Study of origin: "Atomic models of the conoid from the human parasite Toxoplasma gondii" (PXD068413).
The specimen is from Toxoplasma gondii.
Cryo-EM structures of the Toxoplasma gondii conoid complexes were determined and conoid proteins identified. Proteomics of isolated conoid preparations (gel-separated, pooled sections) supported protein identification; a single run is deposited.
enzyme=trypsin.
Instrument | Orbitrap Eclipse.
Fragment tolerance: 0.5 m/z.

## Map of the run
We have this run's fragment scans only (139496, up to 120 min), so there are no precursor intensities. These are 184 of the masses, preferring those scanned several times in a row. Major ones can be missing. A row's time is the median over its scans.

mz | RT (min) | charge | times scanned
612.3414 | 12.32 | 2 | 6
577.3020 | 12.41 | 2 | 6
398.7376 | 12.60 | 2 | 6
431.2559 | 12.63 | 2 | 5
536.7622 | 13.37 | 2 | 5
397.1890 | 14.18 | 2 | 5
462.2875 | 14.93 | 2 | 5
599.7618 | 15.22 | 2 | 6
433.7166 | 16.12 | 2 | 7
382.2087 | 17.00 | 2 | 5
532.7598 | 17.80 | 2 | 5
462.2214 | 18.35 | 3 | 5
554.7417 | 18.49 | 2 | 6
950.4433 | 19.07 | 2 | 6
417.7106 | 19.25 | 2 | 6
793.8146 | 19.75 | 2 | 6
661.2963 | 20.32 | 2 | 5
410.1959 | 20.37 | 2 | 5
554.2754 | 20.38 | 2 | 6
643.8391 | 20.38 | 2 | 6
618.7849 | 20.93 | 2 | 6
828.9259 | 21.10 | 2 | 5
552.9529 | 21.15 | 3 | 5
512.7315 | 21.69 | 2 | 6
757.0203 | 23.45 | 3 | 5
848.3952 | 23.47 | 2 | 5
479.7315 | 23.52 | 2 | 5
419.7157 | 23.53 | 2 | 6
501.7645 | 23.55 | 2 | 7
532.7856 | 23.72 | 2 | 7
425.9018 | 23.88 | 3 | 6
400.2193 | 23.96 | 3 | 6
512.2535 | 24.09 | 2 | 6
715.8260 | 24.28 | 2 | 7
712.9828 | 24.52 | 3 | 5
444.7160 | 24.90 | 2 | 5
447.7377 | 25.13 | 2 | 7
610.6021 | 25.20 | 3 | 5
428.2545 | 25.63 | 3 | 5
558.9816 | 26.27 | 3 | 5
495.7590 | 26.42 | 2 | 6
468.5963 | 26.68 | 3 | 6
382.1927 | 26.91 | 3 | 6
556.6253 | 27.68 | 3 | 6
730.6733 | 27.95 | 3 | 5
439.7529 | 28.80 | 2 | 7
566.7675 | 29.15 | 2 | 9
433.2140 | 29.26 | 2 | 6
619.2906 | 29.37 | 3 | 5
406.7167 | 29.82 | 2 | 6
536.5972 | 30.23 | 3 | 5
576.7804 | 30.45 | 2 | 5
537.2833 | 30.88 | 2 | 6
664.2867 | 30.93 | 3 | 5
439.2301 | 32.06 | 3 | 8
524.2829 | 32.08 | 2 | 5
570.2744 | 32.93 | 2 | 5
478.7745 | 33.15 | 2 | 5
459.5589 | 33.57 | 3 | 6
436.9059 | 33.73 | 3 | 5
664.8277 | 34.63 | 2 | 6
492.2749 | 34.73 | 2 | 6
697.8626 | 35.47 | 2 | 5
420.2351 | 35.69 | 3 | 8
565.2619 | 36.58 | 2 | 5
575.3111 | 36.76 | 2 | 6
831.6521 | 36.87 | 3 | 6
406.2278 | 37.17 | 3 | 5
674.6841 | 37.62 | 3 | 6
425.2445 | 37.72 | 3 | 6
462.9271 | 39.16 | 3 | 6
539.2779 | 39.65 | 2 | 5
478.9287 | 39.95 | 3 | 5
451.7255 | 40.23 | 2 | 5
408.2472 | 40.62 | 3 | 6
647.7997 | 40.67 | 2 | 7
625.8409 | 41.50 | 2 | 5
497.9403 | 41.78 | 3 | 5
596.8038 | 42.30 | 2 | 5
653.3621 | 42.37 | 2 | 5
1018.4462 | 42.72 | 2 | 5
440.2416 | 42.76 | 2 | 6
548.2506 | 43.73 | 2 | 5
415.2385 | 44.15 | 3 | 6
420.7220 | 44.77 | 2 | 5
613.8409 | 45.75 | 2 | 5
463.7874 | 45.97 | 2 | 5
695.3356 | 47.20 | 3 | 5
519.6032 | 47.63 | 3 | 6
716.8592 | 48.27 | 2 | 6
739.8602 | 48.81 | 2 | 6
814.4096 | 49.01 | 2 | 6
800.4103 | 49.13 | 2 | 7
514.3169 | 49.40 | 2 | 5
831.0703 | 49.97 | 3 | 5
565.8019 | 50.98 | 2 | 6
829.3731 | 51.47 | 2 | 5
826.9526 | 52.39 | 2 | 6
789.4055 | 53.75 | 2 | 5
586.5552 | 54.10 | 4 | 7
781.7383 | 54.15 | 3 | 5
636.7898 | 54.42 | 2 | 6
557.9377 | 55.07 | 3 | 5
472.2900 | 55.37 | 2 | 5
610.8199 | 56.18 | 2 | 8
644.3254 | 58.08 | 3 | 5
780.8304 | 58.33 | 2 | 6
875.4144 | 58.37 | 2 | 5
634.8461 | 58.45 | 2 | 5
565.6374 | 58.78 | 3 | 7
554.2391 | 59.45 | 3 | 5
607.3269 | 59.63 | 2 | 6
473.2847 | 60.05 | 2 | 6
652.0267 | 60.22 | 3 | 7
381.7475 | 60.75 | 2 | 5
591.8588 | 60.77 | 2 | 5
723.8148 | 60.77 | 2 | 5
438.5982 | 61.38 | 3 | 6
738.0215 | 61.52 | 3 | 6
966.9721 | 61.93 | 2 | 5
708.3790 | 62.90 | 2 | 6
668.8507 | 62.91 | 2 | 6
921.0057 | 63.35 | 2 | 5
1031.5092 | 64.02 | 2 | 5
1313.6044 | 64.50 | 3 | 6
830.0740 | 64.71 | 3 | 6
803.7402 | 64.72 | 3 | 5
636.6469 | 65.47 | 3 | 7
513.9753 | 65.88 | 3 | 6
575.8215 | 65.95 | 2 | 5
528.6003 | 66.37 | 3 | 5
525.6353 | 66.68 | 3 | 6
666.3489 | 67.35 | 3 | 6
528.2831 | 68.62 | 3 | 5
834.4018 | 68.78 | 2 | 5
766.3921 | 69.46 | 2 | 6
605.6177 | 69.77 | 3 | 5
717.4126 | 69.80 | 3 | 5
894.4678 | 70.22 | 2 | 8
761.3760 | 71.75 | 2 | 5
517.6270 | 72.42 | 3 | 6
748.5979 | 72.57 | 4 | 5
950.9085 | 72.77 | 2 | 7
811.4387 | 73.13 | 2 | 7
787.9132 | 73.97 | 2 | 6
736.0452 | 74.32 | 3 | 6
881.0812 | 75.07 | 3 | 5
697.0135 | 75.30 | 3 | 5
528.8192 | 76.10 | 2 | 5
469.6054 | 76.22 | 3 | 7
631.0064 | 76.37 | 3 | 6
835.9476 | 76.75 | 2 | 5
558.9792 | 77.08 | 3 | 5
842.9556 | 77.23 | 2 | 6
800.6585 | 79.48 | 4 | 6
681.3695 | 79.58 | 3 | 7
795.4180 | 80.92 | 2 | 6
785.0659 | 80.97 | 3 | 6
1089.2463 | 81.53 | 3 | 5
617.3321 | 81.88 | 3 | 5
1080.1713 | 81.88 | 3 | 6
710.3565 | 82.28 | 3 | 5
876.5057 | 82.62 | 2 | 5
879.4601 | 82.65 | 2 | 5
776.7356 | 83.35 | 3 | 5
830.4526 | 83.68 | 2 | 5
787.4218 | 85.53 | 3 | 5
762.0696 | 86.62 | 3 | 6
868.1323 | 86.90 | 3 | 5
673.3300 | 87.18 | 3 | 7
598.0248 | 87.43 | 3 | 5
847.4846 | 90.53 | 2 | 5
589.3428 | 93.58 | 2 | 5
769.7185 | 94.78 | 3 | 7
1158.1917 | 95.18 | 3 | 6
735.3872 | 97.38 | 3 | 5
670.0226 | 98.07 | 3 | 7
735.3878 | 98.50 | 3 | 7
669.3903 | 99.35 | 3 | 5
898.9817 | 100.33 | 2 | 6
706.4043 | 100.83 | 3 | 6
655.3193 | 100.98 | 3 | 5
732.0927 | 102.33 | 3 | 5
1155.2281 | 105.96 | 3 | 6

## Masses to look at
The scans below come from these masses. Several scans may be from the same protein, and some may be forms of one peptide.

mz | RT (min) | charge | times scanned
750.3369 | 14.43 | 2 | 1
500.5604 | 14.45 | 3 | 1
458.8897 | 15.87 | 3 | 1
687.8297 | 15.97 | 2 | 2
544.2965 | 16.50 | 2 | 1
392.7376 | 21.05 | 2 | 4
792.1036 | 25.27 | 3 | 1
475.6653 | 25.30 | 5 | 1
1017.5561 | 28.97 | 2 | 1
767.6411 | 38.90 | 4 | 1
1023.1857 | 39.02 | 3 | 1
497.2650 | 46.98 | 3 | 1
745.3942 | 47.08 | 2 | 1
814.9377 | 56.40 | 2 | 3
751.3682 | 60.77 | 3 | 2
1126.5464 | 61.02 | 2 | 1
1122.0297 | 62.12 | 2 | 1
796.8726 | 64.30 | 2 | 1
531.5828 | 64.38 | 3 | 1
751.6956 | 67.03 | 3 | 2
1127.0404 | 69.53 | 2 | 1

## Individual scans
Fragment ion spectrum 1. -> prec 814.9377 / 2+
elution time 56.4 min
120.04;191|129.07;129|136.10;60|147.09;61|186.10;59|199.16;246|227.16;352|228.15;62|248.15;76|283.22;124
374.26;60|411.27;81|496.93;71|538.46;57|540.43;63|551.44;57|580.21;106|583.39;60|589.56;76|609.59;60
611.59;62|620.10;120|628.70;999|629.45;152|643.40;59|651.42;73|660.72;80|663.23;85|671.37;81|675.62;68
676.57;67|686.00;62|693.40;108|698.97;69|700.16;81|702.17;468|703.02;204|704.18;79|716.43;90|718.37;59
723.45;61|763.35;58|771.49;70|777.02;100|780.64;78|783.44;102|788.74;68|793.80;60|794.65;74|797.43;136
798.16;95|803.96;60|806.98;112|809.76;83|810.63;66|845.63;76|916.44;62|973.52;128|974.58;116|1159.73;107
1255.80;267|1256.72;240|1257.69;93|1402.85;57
Suggested sequence: LLFPGKGNVYEYTK, 99%
From: Uncharacterized protein (TGME49_206480, A0A125YZ97)
Fragment matches: y1 = 147.09; y2 = 248.15; y3 = 411.27; y4 = 540.43; y7 = 916.44; y8 = 973.52; y9(2+) = 551.44; y10(2+) = 580.21; y11 = 1255.80; y11(2+) = 628.70; y12 = 1402.85; y12(2+) = 702.17; b2 = 227.16; b3 = 374.26; y1-18 = 129.07; a2 = 199.16; imm F = 120.04; imm Y = 136.10; y11 iso1 = 1256.72

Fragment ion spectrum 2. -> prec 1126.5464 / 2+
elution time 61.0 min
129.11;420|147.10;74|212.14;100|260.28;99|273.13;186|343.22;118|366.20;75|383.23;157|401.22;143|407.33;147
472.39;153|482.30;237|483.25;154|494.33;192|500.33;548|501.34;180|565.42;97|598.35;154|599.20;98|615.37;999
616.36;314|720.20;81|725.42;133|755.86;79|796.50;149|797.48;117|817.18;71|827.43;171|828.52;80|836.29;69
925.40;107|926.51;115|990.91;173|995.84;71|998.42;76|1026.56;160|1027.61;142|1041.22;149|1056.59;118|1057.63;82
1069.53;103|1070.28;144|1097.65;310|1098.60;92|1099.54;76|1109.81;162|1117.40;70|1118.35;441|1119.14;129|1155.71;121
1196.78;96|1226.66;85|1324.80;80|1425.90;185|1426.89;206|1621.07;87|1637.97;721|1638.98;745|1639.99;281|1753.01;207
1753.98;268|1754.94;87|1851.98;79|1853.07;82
Suggested sequence: NGTKVDPDTGAVATEAC[Carbamidomethyl]ASFLK, 99%
From: Uncharacterized protein (TGME49_206480, A0A125YZ97)
Fragment matches: y1 = 147.10; y2 = 260.28; y3 = 407.33; y4 = 494.33; y5 = 565.42; y6 = 725.42; y7 = 796.50; y8 = 925.40; y9 = 1026.56; y10 = 1097.65; y11 = 1196.78; y13 = 1324.80; y14 = 1425.90; y16 = 1637.97; y17 = 1753.01; y18 = 1851.98; y18(2+) = 926.51; y20(2+) = 1041.22; y21(2+) = 1069.53; b3 = 273.13; b4 = 401.22; b5 = 500.33; b6 = 615.37; b8 = 827.43; b11 = 1056.59; b12 = 1155.71; b13 = 1226.66; y1-18 = 129.11; b4-18 = 383.23; b5-18 = 482.30; b6-17 = 598.35; a5 = 472.39; p-18(2+) = 1117.40; b5 iso1 = 501.34; b6 iso1 = 616.36; b8 iso1 = 828.52; b11 iso1 = 1057.63; y10 iso1 = 1098.60; y14 iso1 = 1426.89; y16 iso1 = 1638.98; y17 iso1 = 1753.98; y18 iso1 = 1853.07

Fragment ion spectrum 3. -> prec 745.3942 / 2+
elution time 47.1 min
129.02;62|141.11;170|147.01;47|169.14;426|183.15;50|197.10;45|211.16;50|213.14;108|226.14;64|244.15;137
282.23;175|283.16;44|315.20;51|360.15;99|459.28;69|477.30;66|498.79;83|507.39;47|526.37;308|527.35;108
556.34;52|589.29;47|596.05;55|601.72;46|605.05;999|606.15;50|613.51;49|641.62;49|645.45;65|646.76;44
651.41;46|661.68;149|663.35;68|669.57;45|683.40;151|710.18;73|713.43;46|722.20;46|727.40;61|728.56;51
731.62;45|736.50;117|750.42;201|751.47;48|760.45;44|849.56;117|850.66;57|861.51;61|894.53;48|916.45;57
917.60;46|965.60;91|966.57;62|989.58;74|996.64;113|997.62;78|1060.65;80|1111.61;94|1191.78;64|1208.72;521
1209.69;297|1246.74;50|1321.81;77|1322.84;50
Suggested sequence: APLPDFVSHPNAPK, 99%
From: Uncharacterized protein (TGRH88_037870, A0A7J6K7G2)
Fragment matches: y2 = 244.15; y3 = 315.20; y5 = 526.37; y6 = 663.35; y7 = 750.42; y8 = 849.56; y9 = 996.64; y9(2+) = 498.79; y10 = 1111.61; y10(2+) = 556.34; y11 = 1208.72; y11(2+) = 605.05; y12 = 1321.81; y12(2+) = 661.68; b2 = 169.14; b3 = 282.23; b12 = 1246.74; y2-18 = 226.14; y6-18 = 645.45; b5-17 = 477.30; a2 = 141.11; a6 = 613.51; p-18(2+) = 736.50; y5 iso1 = 527.35; y7 iso1 = 751.47; y8 iso1 = 850.66; y9 iso1 = 997.62; y11 iso1 = 1209.69; y12 iso1 = 1322.84

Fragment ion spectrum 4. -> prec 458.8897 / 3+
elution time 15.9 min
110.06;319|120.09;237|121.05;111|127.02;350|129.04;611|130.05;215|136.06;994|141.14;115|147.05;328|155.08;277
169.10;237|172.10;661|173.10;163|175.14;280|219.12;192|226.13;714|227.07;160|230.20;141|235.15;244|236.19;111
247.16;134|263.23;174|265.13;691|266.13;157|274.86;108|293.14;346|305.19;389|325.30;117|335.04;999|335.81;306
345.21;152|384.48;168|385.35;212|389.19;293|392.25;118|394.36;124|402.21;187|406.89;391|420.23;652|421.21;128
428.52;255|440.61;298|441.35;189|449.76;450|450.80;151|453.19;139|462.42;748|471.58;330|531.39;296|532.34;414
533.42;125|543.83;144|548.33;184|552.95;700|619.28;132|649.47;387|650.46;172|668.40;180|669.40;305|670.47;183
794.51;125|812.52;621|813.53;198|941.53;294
Suggested sequence: GNVYEYTKN[Deamidated]GTK, 99%
From: Uncharacterized protein (TGME49_206480, A0A125YZ97)
Fragment matches: y1 = 147.05; y3 = 305.19; y4 = 420.23; y5 = 548.33; y5(2+) = 274.86; y6 = 649.47; y6(2+) = 325.30; y7 = 812.52; y7(2+) = 406.89; y8 = 941.53; y8(2+) = 471.58; y9(2+) = 552.95; b2 = 172.10; y1-18 = 129.04; y2-18 = 230.20; y5-17 = 531.39; b2-17 = 155.08; y4-18 or y10(3+) = 402.21; p-18(3+) = 453.19; imm Y = 136.06; y4 iso1 = 421.21; y6 iso1 = 650.46; y7 iso1 = 813.53

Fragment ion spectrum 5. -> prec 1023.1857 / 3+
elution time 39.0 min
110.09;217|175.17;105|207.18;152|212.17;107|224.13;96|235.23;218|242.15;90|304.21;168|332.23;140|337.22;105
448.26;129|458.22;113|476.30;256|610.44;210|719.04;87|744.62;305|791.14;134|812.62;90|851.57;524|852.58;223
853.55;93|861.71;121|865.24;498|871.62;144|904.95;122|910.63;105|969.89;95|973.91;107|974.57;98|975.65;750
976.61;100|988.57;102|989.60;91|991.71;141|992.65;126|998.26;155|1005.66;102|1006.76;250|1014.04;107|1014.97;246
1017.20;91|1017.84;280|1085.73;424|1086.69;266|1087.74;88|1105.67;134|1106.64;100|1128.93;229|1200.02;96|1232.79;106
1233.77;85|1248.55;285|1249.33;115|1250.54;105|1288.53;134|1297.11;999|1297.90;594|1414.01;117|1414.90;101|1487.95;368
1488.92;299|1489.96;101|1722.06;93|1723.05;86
Suggested sequence: GSPPHPPAAPHAAASPHPSAFPHPGSPPQLR, 99%
From: Uncharacterized protein (TGRH88_037870, A0A7J6K7G2)
Fragment matches: y1 = 175.17; y5 = 610.44; y8 = 851.57; y9 = 988.57; y10 = 1085.73; y11 = 1232.79; y14 = 1487.95; y14(2+) = 744.62; y16 = 1722.06; y16(2+) = 861.71; y17(2+) = 904.95; y22(2+) = 1128.93; y24(2+) = 1200.02; y25(2+) = 1248.55; y26(2+) = 1297.11; y26(3+) = 865.24; y28(2+) = 1414.01; b3 = 242.15; b5 = 476.30; b9 = 812.62; b17(2+) = 791.14; b3-18 = 224.13; b5-18 = 458.22; y29(3+) or y19(2+) = 975.65; imm H = 110.09; y8 iso1 = 852.58; y10 iso1 = 1086.69; y11 iso1 = 1233.77; y14 iso1 = 1488.92; y16 iso1 = 1723.05

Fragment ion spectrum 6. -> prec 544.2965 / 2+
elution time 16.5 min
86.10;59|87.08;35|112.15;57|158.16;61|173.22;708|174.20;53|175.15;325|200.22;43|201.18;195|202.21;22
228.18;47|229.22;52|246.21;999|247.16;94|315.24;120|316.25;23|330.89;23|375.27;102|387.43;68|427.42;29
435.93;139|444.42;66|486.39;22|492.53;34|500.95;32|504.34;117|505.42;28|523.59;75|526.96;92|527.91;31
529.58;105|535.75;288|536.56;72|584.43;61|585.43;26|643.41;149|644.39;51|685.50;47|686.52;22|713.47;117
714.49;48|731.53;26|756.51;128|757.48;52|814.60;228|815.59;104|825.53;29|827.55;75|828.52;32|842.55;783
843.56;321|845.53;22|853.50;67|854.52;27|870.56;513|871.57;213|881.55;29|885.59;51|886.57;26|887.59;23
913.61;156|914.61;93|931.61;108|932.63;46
Suggested sequence: SINLREEAR, 99%
From: Uncharacterized protein (TGME49_206480, A0A125YZ97)
Fragment matches: y1 = 175.15; y2 = 246.21; y3 = 375.27; y4 = 504.34; y5(2+) = 330.89; y6(2+) = 387.43; y7(2+) = 444.42; y8(2+) = 500.95; b2 = 201.18; b3 = 315.24; b5 = 584.43; b6 = 713.47; b7 = 842.55; b8 = 913.61; y1-17 = 158.16; y2-18 = 228.18; y2-17 = 229.22; y4-18 = 486.39; y5-17 = 643.41; y6-17 = 756.51; y7-17 = 870.56; b7-17 = 825.53; a2 = 173.22; a6 = 685.50; a8 = 885.59; imm L/I = 86.10; y4 iso1 = 505.42; b5 iso1 = 585.43; y5-17 iso1 = 644.39; b6 iso1 = 714.49; y6-17 iso1 = 757.48; b7 iso1 = 843.56; y7-17 iso1 = 871.57; b8 iso1 = 914.61

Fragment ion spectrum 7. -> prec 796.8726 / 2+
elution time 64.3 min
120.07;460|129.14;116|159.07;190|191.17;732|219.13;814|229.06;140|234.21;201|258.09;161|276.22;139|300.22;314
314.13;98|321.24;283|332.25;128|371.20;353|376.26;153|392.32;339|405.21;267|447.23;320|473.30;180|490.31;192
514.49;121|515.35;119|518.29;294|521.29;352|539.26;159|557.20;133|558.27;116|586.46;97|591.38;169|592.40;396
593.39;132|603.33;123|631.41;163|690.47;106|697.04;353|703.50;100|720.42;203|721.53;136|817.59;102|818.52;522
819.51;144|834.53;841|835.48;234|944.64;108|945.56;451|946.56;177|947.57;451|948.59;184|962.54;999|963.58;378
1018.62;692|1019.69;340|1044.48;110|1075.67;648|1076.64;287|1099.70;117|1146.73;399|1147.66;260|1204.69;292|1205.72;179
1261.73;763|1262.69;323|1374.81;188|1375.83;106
Suggested sequence: ETGTWAEGAVWETR, 85%
From: Uncharacterized protein (TGRH88_037870, A0A7J6K7G2)
Fragment matches: y2 = 276.22; y3 = 405.21; y4 = 591.38; y5 = 690.47; y7 = 818.52; y8 = 947.57; y9 = 1018.62; y10 = 1204.69; b4-18 = 371.20; b5-18 = 557.20; imm W = 159.07; y7 iso1 = 819.51; y8 iso1 = 948.59; y9 iso1 = 1019.69; y10 iso1 = 1205.72

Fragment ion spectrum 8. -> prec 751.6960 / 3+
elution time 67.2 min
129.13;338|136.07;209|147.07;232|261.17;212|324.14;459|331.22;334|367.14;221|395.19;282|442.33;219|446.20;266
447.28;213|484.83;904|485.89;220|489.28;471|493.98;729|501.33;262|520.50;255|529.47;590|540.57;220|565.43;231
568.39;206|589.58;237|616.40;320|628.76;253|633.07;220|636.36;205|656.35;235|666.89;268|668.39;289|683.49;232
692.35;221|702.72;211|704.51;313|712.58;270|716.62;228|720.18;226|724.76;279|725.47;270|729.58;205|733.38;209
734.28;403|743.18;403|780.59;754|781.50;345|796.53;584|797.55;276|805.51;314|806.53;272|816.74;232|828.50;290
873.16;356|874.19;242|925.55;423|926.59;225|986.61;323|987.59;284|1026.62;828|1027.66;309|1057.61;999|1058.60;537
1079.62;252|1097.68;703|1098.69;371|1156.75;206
Relative to scan 2, the neutral mass is about 0.99 Da heavier. The peaks in common include scan 2's y5, y6, y7, y8, y9 and y10.
Suggested sequence: N[Deamidated]GTKVDPDTGAVATEAC[Carbamidomethyl]ASFLK, 90%
From: Uncharacterized protein (TGME49_206480, A0A125YZ97)
Fragment matches: y5 = 565.43; y6 = 725.47; y7 = 796.53; y8 = 925.55; y9 = 1026.62; y10 = 1097.68; b5 = 501.33; b6 = 616.40; b8 = 828.50; b10 = 986.61; b10(2+) = 493.98; b11 = 1057.61; b11(2+) = 529.47; b12 = 1156.75; b15(2+) = 729.58; y1-18 = 129.13; y10-18 = 1079.62; b11-18(2+) = 520.50; y7 iso1 = 797.55; y9 iso1 = 1027.66; b11 iso1 = 1058.60; y10 iso1 = 1098.69

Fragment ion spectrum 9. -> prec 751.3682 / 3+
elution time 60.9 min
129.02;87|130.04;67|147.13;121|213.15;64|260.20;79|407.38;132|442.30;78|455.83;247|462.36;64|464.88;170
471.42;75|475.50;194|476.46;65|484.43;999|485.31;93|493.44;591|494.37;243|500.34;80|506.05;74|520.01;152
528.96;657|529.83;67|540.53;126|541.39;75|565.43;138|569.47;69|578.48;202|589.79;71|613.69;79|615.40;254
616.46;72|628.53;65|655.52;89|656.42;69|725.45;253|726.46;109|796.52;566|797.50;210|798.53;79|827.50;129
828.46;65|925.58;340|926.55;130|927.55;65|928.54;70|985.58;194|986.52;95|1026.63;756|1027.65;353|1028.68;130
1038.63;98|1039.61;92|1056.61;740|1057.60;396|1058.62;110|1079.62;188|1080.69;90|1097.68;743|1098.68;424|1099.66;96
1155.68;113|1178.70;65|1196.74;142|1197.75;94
Same neutral mass as scan 2, at another charge and at about the same time. Shared peaks include scan 2's y4, y5, y6, y7, y8, y9, y10 and y11.
Suggested sequence: NGTKVDPDTGAVATEAC[Carbamidomethyl]ASFLK, 99%
From: Uncharacterized protein (TGME49_206480, A0A125YZ97)
Fragment matches: y1 = 147.13; y2 = 260.20; y3 = 407.38; y4 = 494.37; y5 = 565.43; y6 = 725.45; y7 = 796.52; y8 = 925.58; y9 = 1026.63; y10 = 1097.68; y11 = 1196.74; b5 = 500.34; b6 = 615.40; b8 = 827.50; b9 = 928.54; b9(2+) = 464.88; b10 = 985.58; b10(2+) = 493.44; b11 = 1056.61; b11(2+) = 528.96; b12 = 1155.68; b12(2+) = 578.48; y10-18 = 1079.62; y11-18 = 1178.70; b11-18 = 1038.63; b11-18(2+) = 520.01; b12-18(2+) = 569.47; b14-18(2+) = 655.52; b6 iso1 = 616.46; y6 iso1 = 726.46; y7 iso1 = 797.50; b8 iso1 = 828.46; b10 iso1 = 986.52; y9 iso1 = 1027.65; b11 iso1 = 1057.60; y10-18 iso1 = 1080.69; y10 iso1 = 1098.68; y11 iso1 = 1197.75

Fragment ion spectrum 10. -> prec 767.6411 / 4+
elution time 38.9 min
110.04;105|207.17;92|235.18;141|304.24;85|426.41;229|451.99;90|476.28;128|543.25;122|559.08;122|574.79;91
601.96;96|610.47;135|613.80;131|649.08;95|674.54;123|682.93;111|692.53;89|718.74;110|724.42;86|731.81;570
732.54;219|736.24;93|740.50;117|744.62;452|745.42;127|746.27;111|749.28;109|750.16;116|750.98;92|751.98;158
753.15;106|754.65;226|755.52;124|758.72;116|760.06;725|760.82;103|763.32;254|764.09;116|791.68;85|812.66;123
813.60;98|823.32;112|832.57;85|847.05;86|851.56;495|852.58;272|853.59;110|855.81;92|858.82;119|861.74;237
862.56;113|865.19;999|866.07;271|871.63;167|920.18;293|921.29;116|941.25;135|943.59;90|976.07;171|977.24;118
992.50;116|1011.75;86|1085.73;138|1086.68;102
Same neutral mass as scan 5, at another charge and at about the same time. Recurring here: that scan's b5, y5, y8, y10, y14(2+), y16(2+) and y26(3+).
Suggested sequence: GSPPHPPAAPHAAASPHPSAFPHPGSPPQLR, 90%
From: Uncharacterized protein (TGRH88_037870, A0A7J6K7G2)
Fragment matches: y5 = 610.47; y7 = 754.65; y8 = 851.56; y8(2+) = 426.41; y10 = 1085.73; y14(2+) = 744.62; y16(2+) = 861.74; y19(2+) = 976.07; y20(2+) = 1011.75; y26(3+) = 865.19; b5 = 476.28; p-18(4+) = 763.32; imm H = 110.04; y7 iso1 = 755.52; y8 iso1 = 852.58; y10 iso1 = 1086.68

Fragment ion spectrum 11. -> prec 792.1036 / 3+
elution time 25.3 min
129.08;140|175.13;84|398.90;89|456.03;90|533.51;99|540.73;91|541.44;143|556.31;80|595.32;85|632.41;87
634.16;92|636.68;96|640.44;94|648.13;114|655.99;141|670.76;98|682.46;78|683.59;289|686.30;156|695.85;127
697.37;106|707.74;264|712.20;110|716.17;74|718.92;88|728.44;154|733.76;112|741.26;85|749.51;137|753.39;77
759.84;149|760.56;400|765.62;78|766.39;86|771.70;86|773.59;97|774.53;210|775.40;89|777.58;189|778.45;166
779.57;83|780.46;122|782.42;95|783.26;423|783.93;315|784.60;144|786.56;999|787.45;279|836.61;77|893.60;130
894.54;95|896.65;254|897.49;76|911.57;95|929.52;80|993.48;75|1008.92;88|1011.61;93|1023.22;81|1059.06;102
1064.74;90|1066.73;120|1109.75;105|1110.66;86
Suggested sequence: KLANRPLAAETEAVGGPSPRPSR, 90%
From: Uncharacterized protein (TGRH88_037870, A0A7J6K7G2)
Fragment matches: y1 = 175.13; y7(2+) = 398.90; y11(2+) = 540.73; y13(2+) = 655.99; y18(2+) = 896.65; y22(3+) = 749.51; b10 = 1064.74; b12(2+) = 648.13; b13(2+) = 683.59; b20(2+) = 1008.92; y5-17 = 595.32; a7 = 765.62; y9(2+) or b13(3+) = 456.03

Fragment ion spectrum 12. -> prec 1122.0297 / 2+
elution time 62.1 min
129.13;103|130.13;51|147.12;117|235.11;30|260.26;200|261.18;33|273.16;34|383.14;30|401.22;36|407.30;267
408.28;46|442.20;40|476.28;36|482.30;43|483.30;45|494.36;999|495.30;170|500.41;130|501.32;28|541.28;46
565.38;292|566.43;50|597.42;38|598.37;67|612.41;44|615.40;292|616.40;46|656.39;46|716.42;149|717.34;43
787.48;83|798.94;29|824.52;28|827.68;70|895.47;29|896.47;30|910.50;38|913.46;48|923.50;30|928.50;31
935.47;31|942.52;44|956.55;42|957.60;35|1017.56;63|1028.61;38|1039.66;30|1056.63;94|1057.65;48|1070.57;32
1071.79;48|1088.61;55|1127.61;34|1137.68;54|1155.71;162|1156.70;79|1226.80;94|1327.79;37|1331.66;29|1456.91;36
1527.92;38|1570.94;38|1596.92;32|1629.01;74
Relative to scan 2, the neutral mass is about 9.03 Da lighter. Shared peaks include that scan's b11, b12, b13, y1, y2, y3, y4 and y5. Moved by the same mass: scan 2's y6 to 716.42, y7 to 787.48, y9 to 1017.56, y10 to 1088.61.
Suggested sequence: NGTKVDPDTGAVATEAC[Trioxidation]ASFLK, 90%
From: Uncharacterized protein (TGME49_206480, A0A125YZ97)
Fragment matches: y1 = 147.12; y2 = 260.26; y3 = 407.30; y4 = 494.36; y5 = 565.38; y6 = 716.42; y7 = 787.48; y9 = 1017.56; y10 = 1088.61; b3 = 273.16; b4 = 401.22; b5 = 500.41; b6 = 615.40; b9 = 928.50; b11 = 1056.63; b12 = 1155.71; b13 = 1226.80; b14 = 1327.79; b15 = 1456.91; b16 = 1527.92; y1-18 = 129.13; y10-18 = 1070.57; b5-18 = 482.30; b5-17 = 483.30; b6-18 = 597.42; b6-17 = 598.37; b9-18 = 910.50; b11-17 = 1039.66; b12-18 = 1137.68; a11 = 1028.61; y3 iso1 = 408.28; y4 iso1 = 495.30; b5 iso1 = 501.32; y5 iso1 = 566.43; b6 iso1 = 616.40; y6 iso1 = 717.34; b11 iso1 = 1057.65; b12 iso1 = 1156.70

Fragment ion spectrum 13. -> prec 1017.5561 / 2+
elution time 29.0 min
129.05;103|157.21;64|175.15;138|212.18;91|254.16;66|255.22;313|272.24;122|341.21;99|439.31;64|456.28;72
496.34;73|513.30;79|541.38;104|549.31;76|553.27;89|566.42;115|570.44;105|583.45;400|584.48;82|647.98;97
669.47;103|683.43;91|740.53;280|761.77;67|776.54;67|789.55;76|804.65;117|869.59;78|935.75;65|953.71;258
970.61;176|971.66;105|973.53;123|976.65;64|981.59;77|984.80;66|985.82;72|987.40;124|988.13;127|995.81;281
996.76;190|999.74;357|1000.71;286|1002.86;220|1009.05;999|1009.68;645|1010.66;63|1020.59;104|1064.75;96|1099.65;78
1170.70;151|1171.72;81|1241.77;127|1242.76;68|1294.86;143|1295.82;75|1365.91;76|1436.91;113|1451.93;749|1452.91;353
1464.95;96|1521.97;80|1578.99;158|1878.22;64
Against scan 11, the neutral mass is about 340.19 Da lighter. Shared peaks include scan 11's b10, b12(2+), b13(2+) and y1.
Suggested sequence: KLANRPLAAETEAVGGPSPR, 99%
From: Uncharacterized protein (TGRH88_037870, A0A7J6K7G2)
Fragment matches: y1 = 175.15; y2 = 272.24; y4 = 456.28; y5 = 513.30; y6 = 570.44; y7 = 669.47; y8 = 740.53; y9 = 869.59; y10 = 970.61; y11 = 1099.65; y12 = 1170.70; y13 = 1241.77; y15 = 1451.93; y16(2+) = 804.65; y19(2+) = 953.71; b5 = 583.45; b9 = 935.75; b10 = 1064.75; b12 = 1294.86; b12(2+) = 647.98; b13 = 1365.91; b13(2+) = 683.43; b14 = 1464.95; b15 = 1521.97; b15(2+) = 761.77; b16 = 1578.99; y1-18 = 157.21; y2-18 = 254.16; y2-17 = 255.22; y4-17 = 439.31; y5-17 = 496.34; y11-18(2+) = 541.38; b5-17 = 566.42; b7-17 = 776.54; a14 = 1436.91; p-18(2+) = 1009.05; b5 iso1 = 584.48; y10 iso1 = 971.66; y12 iso1 = 1171.72; y13 iso1 = 1242.76; b12 iso1 = 1295.82; y15 iso1 = 1452.91

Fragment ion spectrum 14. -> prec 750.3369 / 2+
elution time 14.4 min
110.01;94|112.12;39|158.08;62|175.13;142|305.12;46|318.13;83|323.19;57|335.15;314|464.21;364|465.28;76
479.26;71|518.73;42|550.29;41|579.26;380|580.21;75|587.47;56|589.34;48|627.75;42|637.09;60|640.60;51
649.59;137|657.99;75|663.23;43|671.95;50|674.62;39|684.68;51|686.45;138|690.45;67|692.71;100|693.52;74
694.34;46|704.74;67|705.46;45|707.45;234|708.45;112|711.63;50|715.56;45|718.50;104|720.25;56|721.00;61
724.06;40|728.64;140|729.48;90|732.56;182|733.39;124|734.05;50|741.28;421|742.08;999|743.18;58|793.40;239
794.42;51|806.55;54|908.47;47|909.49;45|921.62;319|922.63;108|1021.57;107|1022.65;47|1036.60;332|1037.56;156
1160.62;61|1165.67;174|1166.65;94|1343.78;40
Suggested sequence: NAHRLDVDDEC[Carbamidomethyl]R, 99%
From: Uncharacterized protein (TGRH88_037870, A0A7J6K7G2)
Fragment matches: y1 = 175.13; y2 = 335.15; y3 = 464.21; y4 = 579.26; y6 = 793.40; y7 = 908.47; y8 = 1021.57; y9(2+) = 589.34; y10(2+) = 657.99; b3 = 323.19; b4 = 479.26; b6 = 707.45; b7 = 806.55; b8 = 921.62; b9 = 1036.60; b10 = 1165.67; y2-17 = 318.13; y9-17 = 1160.62; b3-18 = 305.12; b6-17 = 690.45; p-18(2+) = 741.28; imm H = 110.01; y3 iso1 = 465.28; y4 iso1 = 580.21; b6 iso1 = 708.45; y6 iso1 = 794.42; b8 iso1 = 922.63; y8 iso1 = 1022.65; b9 iso1 = 1037.56; b10 iso1 = 1166.65

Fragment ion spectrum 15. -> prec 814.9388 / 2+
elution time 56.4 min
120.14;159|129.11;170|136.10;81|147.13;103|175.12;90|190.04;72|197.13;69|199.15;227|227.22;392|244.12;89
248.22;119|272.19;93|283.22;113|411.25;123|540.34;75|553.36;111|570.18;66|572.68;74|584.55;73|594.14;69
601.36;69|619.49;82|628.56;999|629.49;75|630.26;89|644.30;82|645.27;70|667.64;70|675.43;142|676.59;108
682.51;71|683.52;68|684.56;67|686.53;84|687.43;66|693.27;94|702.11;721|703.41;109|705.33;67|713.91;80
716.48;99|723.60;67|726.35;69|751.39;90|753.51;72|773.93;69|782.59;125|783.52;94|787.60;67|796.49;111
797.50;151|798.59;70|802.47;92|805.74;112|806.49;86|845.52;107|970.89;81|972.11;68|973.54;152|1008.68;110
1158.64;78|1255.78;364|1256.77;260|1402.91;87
The same precursor as scan 1 and at about the same time. Recurring here: that scan's y2, y3, y4, y8, y11, y11(2+), y12 and y12(2+).
Suggested sequence: LLFPGKGNVYEYTK, 99%
From: Uncharacterized protein (TGME49_206480, A0A125YZ97)
Fragment matches: y1 = 147.13; y2 = 248.22; y3 = 411.25; y4 = 540.34; y5 = 703.41; y6 = 802.47; y8 = 973.54; y10 = 1158.64; y11 = 1255.78; y11(2+) = 628.56; y12 = 1402.91; y12(2+) = 702.11; b2 = 227.22; y1-18 = 129.11; y11-18(2+) = 619.49; a2 = 199.15; imm F = 120.14; imm Y = 136.10; y11 iso1 = 1256.77

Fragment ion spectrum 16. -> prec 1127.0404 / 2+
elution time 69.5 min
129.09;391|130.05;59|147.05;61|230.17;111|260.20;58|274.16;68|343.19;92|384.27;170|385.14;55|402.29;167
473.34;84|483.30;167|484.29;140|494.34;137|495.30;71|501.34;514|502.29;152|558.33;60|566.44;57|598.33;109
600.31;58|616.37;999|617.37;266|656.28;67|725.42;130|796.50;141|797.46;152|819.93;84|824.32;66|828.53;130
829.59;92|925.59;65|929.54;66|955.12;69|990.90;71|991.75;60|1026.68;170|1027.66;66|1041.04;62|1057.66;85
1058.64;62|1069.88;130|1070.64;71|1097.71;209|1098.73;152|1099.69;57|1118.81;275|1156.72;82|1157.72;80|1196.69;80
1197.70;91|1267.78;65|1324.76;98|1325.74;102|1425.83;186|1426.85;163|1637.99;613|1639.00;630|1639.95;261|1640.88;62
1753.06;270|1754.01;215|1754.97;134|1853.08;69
Same neutral mass as scan 8, in a different charge state, but 2 min later. Recurring here: scan 8's b8, b11, b12, y6, y7, y8, y9 and y10.
Suggested sequence: N[Deamidated]GTKVDPDTGAVATEAC[Carbamidomethyl]ASFLK, 90%
From: Uncharacterized protein (TGME49_206480, A0A125YZ97)
Fragment matches: y1 = 147.05; y2 = 260.20; y4 = 494.34; y6 = 725.42; y7 = 796.50; y8 = 925.59; y9 = 1026.68; y10 = 1097.71; y11 = 1196.69; y12 = 1267.78; y13 = 1324.76; y14 = 1425.83; y16 = 1637.99; y17 = 1753.06; y20(2+) = 1041.04; y21(2+) = 1069.88; b3 = 274.16; b4 = 402.29; b5 = 501.34; b6 = 616.37; b8 = 828.53; b9 = 929.54; b11 = 1057.66; b12 = 1156.72; y1-18 = 129.09; b4-18 = 384.27; b5-18 = 483.30; b6-18 = 598.33; a5 = 473.34; b5 iso1 = 502.29; b6 iso1 = 617.37; y9 iso1 = 1027.66; b11 iso1 = 1058.64; y10 iso1 = 1098.73; y13 iso1 = 1325.74; y14 iso1 = 1426.85; y16 iso1 = 1639.00; y17 iso1 = 1754.01

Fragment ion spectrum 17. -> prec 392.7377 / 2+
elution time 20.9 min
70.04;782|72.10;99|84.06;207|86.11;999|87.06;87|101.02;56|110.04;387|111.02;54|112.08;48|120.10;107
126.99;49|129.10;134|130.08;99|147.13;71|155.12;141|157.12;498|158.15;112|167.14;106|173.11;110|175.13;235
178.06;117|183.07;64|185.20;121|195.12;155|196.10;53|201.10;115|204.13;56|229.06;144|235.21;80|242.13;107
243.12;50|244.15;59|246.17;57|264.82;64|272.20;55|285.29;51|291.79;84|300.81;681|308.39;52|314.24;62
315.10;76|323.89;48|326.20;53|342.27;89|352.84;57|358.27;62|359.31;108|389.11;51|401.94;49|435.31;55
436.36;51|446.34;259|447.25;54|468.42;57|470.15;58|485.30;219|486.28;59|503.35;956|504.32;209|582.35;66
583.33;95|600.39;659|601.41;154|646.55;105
Suggested sequence: AIPGSLAR, 98%
From: Uncharacterized protein (TGRH88_037870, A0A7J6K7G2)
Fragment matches: y1 = 175.13; y2 = 246.17; y3 = 359.31; y4 = 446.34; y5 = 503.35; y6 = 600.39; y6(2+) = 300.81; b2 = 185.20; y3-17 = 342.27; y5-18 = 485.30; y6-17 = 583.33; b2-18 = 167.14; a2 or y1-18 = 157.12; imm P = 70.04; imm L/I = 86.11; y4 iso1 = 447.25; y5 iso1 = 504.32; y6 iso1 = 601.41

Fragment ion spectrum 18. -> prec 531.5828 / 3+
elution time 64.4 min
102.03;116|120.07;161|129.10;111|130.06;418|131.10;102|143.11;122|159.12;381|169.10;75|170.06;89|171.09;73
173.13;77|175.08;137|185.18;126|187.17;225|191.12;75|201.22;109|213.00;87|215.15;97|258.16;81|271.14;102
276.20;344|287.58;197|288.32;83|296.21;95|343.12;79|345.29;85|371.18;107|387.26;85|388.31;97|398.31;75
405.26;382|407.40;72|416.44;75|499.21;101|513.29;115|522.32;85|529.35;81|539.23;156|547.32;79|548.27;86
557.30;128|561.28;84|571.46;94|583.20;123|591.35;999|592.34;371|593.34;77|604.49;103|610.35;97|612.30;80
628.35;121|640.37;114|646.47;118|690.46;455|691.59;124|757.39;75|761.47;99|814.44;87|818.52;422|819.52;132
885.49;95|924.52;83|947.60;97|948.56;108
Same neutral mass as scan 7, at another charge and at about the same time. The peaks in common include scan 7's y2, y3, y4, y5, y7 and y8.
Suggested sequence: ETGTWAEGAVWETR, 99%
From: Uncharacterized protein (TGRH88_037870, A0A7J6K7G2)
Fragment matches: y1 = 175.08; y2 = 276.20; y3 = 405.26; y4 = 591.35; y4(2+) = 296.21; y5 = 690.46; y6 = 761.47; y7 = 818.52; y8 = 947.60; b6 = 646.47; y3-18 = 387.26; b4-18 = 371.18; b5-18 = 557.30; b6-18 = 628.35; b7-18 = 757.39; b8-18 = 814.44; a1 = 102.03; a5 = 547.32; b3 or b5(2+) = 288.32; b7(2+) or y3-17 = 388.31; imm W = 159.12; y4 iso1 = 592.34; y5 iso1 = 691.59; y7 iso1 = 819.52

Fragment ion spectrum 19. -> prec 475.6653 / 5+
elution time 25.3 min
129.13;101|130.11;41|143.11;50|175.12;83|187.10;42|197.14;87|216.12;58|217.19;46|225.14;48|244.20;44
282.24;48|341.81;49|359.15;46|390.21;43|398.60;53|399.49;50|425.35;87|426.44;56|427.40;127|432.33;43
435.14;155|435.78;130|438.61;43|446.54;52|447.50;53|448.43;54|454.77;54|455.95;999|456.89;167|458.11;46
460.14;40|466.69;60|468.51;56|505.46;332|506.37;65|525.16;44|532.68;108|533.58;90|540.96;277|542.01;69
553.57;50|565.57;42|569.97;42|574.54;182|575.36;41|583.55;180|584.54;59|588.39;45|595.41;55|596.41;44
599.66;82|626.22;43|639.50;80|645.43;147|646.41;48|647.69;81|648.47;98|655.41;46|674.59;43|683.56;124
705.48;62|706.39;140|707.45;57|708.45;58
Same neutral mass as scan 11, in a different charge state and at about the same time. Shared peaks include that scan's b13(2+), y1 and y11(2+).
Suggested sequence: KLANRPLAAETEAVGGPSPRPSR, 99%
From: Uncharacterized protein (TGRH88_037870, A0A7J6K7G2)
Fragment matches: y1 = 175.12; y10(2+) = 505.46; y11(2+) = 540.96; b4 = 427.40; b13(2+) = 683.56; b11-18(2+) = 574.54; y9(2+) or b13(3+) = 455.95; b5 or b11(2+) = 583.55

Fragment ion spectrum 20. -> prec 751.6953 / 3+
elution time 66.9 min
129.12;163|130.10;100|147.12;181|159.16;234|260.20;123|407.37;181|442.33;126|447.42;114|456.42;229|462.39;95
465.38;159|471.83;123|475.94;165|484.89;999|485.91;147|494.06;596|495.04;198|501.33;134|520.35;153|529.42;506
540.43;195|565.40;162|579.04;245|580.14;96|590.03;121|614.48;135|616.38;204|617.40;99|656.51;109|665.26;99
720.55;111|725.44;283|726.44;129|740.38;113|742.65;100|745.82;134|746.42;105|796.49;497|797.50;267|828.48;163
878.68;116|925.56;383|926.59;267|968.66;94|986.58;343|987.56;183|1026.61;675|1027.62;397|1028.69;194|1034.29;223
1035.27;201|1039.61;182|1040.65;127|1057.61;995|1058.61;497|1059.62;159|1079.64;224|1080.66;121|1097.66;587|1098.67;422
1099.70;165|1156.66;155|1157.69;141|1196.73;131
Same precursor as scan 8 and at about the same time. Shared peaks include scan 8's b11(2+), b12, y5, y6, y7, y8, y9 and y10.
Suggested sequence: N[Deamidated]GTKVDPDTGAVATEAC[Carbamidomethyl]ASFLK, 90%
From: Uncharacterized protein (TGME49_206480, A0A125YZ97)
Fragment matches: y1 = 147.12; y2 = 260.20; y3 = 407.37; y5 = 565.40; y6 = 725.44; y7 = 796.49; y8 = 925.56; y9 = 1026.61; y10 = 1097.66; y11 = 1196.73; b5 = 501.33; b6 = 616.38; b8 = 828.48; b9(2+) = 465.38; b10 = 986.58; b10(2+) = 494.06; b11 = 1057.61; b11(2+) = 529.42; b12 = 1156.66; b12(2+) = 579.04; b13(2+) = 614.48; b14(2+) = 665.26; y10-18 = 1079.64; y11-18(2+) = 590.03; b11-18 = 1039.61; b11-18(2+) = 520.35; b15-18(2+) = 720.55; p-18(3+) = 745.82; b6 iso1 = 617.40; y6 iso1 = 726.44; y7 iso1 = 797.50; b10 iso1 = 987.56; y9 iso1 = 1027.62; b11-18 iso1 = 1040.65; b11 iso1 = 1058.61; y10-18 iso1 = 1080.66; y10 iso1 = 1098.67; b12 iso1 = 1157.69

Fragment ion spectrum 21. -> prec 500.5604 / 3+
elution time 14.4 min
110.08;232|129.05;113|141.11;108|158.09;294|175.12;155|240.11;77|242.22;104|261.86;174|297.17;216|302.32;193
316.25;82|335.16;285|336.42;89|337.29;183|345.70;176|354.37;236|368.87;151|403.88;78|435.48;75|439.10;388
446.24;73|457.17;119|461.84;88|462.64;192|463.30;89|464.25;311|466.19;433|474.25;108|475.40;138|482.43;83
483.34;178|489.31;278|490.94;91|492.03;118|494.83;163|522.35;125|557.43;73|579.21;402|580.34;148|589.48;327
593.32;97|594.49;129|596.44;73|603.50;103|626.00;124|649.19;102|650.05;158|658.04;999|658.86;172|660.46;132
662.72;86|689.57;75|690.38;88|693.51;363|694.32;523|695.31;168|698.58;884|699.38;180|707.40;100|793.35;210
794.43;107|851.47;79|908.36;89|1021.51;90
The same neutral mass as scan 14, in a different charge state and at about the same time. Recurring here: scan 14's y2, y3, y4, y6, y7, y8, y9(2+) and y10(2+).
Suggested sequence: NAHRLDVDDEC[Carbamidomethyl]R, 99%
From: Uncharacterized protein (TGRH88_037870, A0A7J6K7G2)
Fragment matches: y1 = 175.12; y2 = 335.16; y3 = 464.25; y4 = 579.21; y5 = 694.32; y6 = 793.35; y7 = 908.36; y8 = 1021.51; y9(2+) = 589.48; y10(2+) = 658.04; y10(3+) = 439.10; y11(2+) = 693.51; b4(2+) = 240.11; b6 = 707.40; b6(2+) = 354.37; b7(2+) = 403.88; a2 or y1-17 = 158.09; p-18(3+) = 494.83; imm H = 110.08; y4 iso1 = 580.34; y5 iso1 = 695.31; y6 iso1 = 794.43

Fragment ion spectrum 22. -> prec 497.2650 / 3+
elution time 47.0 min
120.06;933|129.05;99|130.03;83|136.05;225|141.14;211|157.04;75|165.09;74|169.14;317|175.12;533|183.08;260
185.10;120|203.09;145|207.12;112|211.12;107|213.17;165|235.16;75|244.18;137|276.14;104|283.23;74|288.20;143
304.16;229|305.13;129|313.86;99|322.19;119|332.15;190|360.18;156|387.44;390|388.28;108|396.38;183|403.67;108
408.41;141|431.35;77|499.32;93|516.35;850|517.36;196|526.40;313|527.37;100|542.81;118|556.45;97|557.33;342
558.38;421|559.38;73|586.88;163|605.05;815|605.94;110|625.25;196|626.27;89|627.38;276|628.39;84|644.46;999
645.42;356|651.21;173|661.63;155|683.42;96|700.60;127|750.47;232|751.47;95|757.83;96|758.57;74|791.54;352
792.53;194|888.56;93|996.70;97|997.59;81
Same neutral mass as scan 3, at another charge and at about the same time. The peaks in common include scan 3's b2, y2, y5, y7, y9, y10(2+), y11(2+) and y12(2+).
Suggested sequence: APLPDFVSHPNAPK, 99%
From: Uncharacterized protein (TGRH88_037870, A0A7J6K7G2)
Fragment matches: y2 = 244.18; y5 = 526.40; y7 = 750.47; y9 = 996.70; y10(2+) = 556.45; y11(2+) = 605.05; y12(2+) = 661.63; b2 = 169.14; a2 = 141.14; imm F = 120.06; y5 iso1 = 527.37; y7 iso1 = 751.47

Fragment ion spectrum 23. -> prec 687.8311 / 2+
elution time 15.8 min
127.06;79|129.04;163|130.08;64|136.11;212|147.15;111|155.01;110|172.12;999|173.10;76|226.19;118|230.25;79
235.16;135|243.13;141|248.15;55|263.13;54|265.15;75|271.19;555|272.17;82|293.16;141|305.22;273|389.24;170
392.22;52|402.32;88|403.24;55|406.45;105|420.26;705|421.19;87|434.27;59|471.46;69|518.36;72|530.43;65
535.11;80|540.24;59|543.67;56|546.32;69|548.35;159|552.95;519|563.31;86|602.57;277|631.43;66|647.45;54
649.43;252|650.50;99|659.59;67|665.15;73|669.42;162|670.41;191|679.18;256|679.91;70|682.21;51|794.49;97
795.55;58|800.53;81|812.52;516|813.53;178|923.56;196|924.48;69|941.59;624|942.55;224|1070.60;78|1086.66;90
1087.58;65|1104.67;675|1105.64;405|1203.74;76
The same neutral mass as scan 4, at another charge and at about the same time. The peaks in common include that scan's y3, y4, y5, y6, y7, y8, y8(2+) and y9(2+).
Suggested sequence: GNVYEYTKN[Deamidated]GTK, 99%
From: Uncharacterized protein (TGME49_206480, A0A125YZ97)
Fragment matches: y1 = 147.15; y2 = 248.15; y3 = 305.22; y4 = 420.26; y5 = 548.35; y6 = 649.43; y7 = 812.52; y8 = 941.59; y8(2+) = 471.46; y9 = 1104.67; y9(2+) = 552.95; y10 = 1203.74; y10(2+) = 602.57; y11(2+) = 659.59; b2 = 172.12; b3 = 271.19; b4 = 434.27; b5 = 563.31; b9 = 1070.60; y2-18 = 230.25; y4-18 = 402.32; y5-18 = 530.43; y6-18 = 631.43; y7-18 = 794.49; y8-18 = 923.56; b2-17 = 155.01; b5-17 = 546.32; a3 = 243.13; p-18(2+) = 679.18; imm Y = 136.11; y4 iso1 = 421.19; y6 iso1 = 650.50; y7-18 iso1 = 795.55; y7 iso1 = 813.53; y8 iso1 = 942.55; y9 iso1 = 1105.64

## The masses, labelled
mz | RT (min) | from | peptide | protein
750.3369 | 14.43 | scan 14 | NAHRLDVDDEC[Carbamidomethyl]R | Uncharacterized protein (A0A7J6K7G2)
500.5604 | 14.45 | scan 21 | NAHRLDVDDEC[Carbamidomethyl]R | Uncharacterized protein (A0A7J6K7G2)
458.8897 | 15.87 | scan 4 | GNVYEYTKN[Deamidated]GTK | Uncharacterized protein (A0A125YZ97)
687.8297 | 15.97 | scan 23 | GNVYEYTKN[Deamidated]GTK | Uncharacterized protein (A0A125YZ97)
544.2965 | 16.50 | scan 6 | SINLREEAR | Uncharacterized protein (A0A125YZ97)
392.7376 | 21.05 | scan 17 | AIPGSLAR | Uncharacterized protein (A0A7J6K7G2)
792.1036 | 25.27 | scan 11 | KLANRPLAAETEAVGGPSPRPSR | Uncharacterized protein (A0A7J6K7G2)
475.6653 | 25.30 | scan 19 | KLANRPLAAETEAVGGPSPRPSR | Uncharacterized protein (A0A7J6K7G2)
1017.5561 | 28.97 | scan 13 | KLANRPLAAETEAVGGPSPR | Uncharacterized protein (A0A7J6K7G2)
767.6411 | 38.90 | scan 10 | GSPPHPPAAPHAAASPHPSAFPHPGSPPQLR | Uncharacterized protein (A0A7J6K7G2)
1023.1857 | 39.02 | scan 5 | GSPPHPPAAPHAAASPHPSAFPHPGSPPQLR | Uncharacterized protein (A0A7J6K7G2)
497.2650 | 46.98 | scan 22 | APLPDFVSHPNAPK | Uncharacterized protein (A0A7J6K7G2)
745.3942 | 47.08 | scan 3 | APLPDFVSHPNAPK | Uncharacterized protein (A0A7J6K7G2)
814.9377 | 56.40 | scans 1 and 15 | LLFPGKGNVYEYTK | Uncharacterized protein (A0A125YZ97)
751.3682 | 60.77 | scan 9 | NGTKVDPDTGAVATEAC[Carbamidomethyl]ASFLK | Uncharacterized protein (A0A125YZ97)
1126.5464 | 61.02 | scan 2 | NGTKVDPDTGAVATEAC[Carbamidomethyl]ASFLK | Uncharacterized protein (A0A125YZ97)
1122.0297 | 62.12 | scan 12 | NGTKVDPDTGAVATEAC[Trioxidation]ASFLK | Uncharacterized protein (A0A125YZ97)
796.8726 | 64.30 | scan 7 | ETGTWAEGAVWETR | Uncharacterized protein (A0A7J6K7G2)
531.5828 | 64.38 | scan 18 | ETGTWAEGAVWETR | Uncharacterized protein (A0A7J6K7G2)
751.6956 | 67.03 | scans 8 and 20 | N[Deamidated]GTKVDPDTGAVATEAC[Carbamidomethyl]ASFLK | Uncharacterized protein (A0A125YZ97)
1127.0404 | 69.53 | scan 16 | N[Deamidated]GTKVDPDTGAVATEAC[Carbamidomethyl]ASFLK | Uncharacterized protein (A0A125YZ97)

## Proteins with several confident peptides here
- Scans 1, 2, 4, 6, 8, 9, 12, 15, 16, 20 and 23: 4 peptides of Uncharacterized protein (TGME49_206480, A0A125YZ97). These scans cover residues 92-100 and 165-200 of its 207 residues.
- Scans 3, 5, 7, 10, 11, 13, 14, 17, 18, 19, 21 and 22: 7 peptides of Uncharacterized protein (TGRH88_037870, A0A7J6K7G2). These scans cover residues 314-372, 406-413, 418-440 and 447-458 of its 655 residues.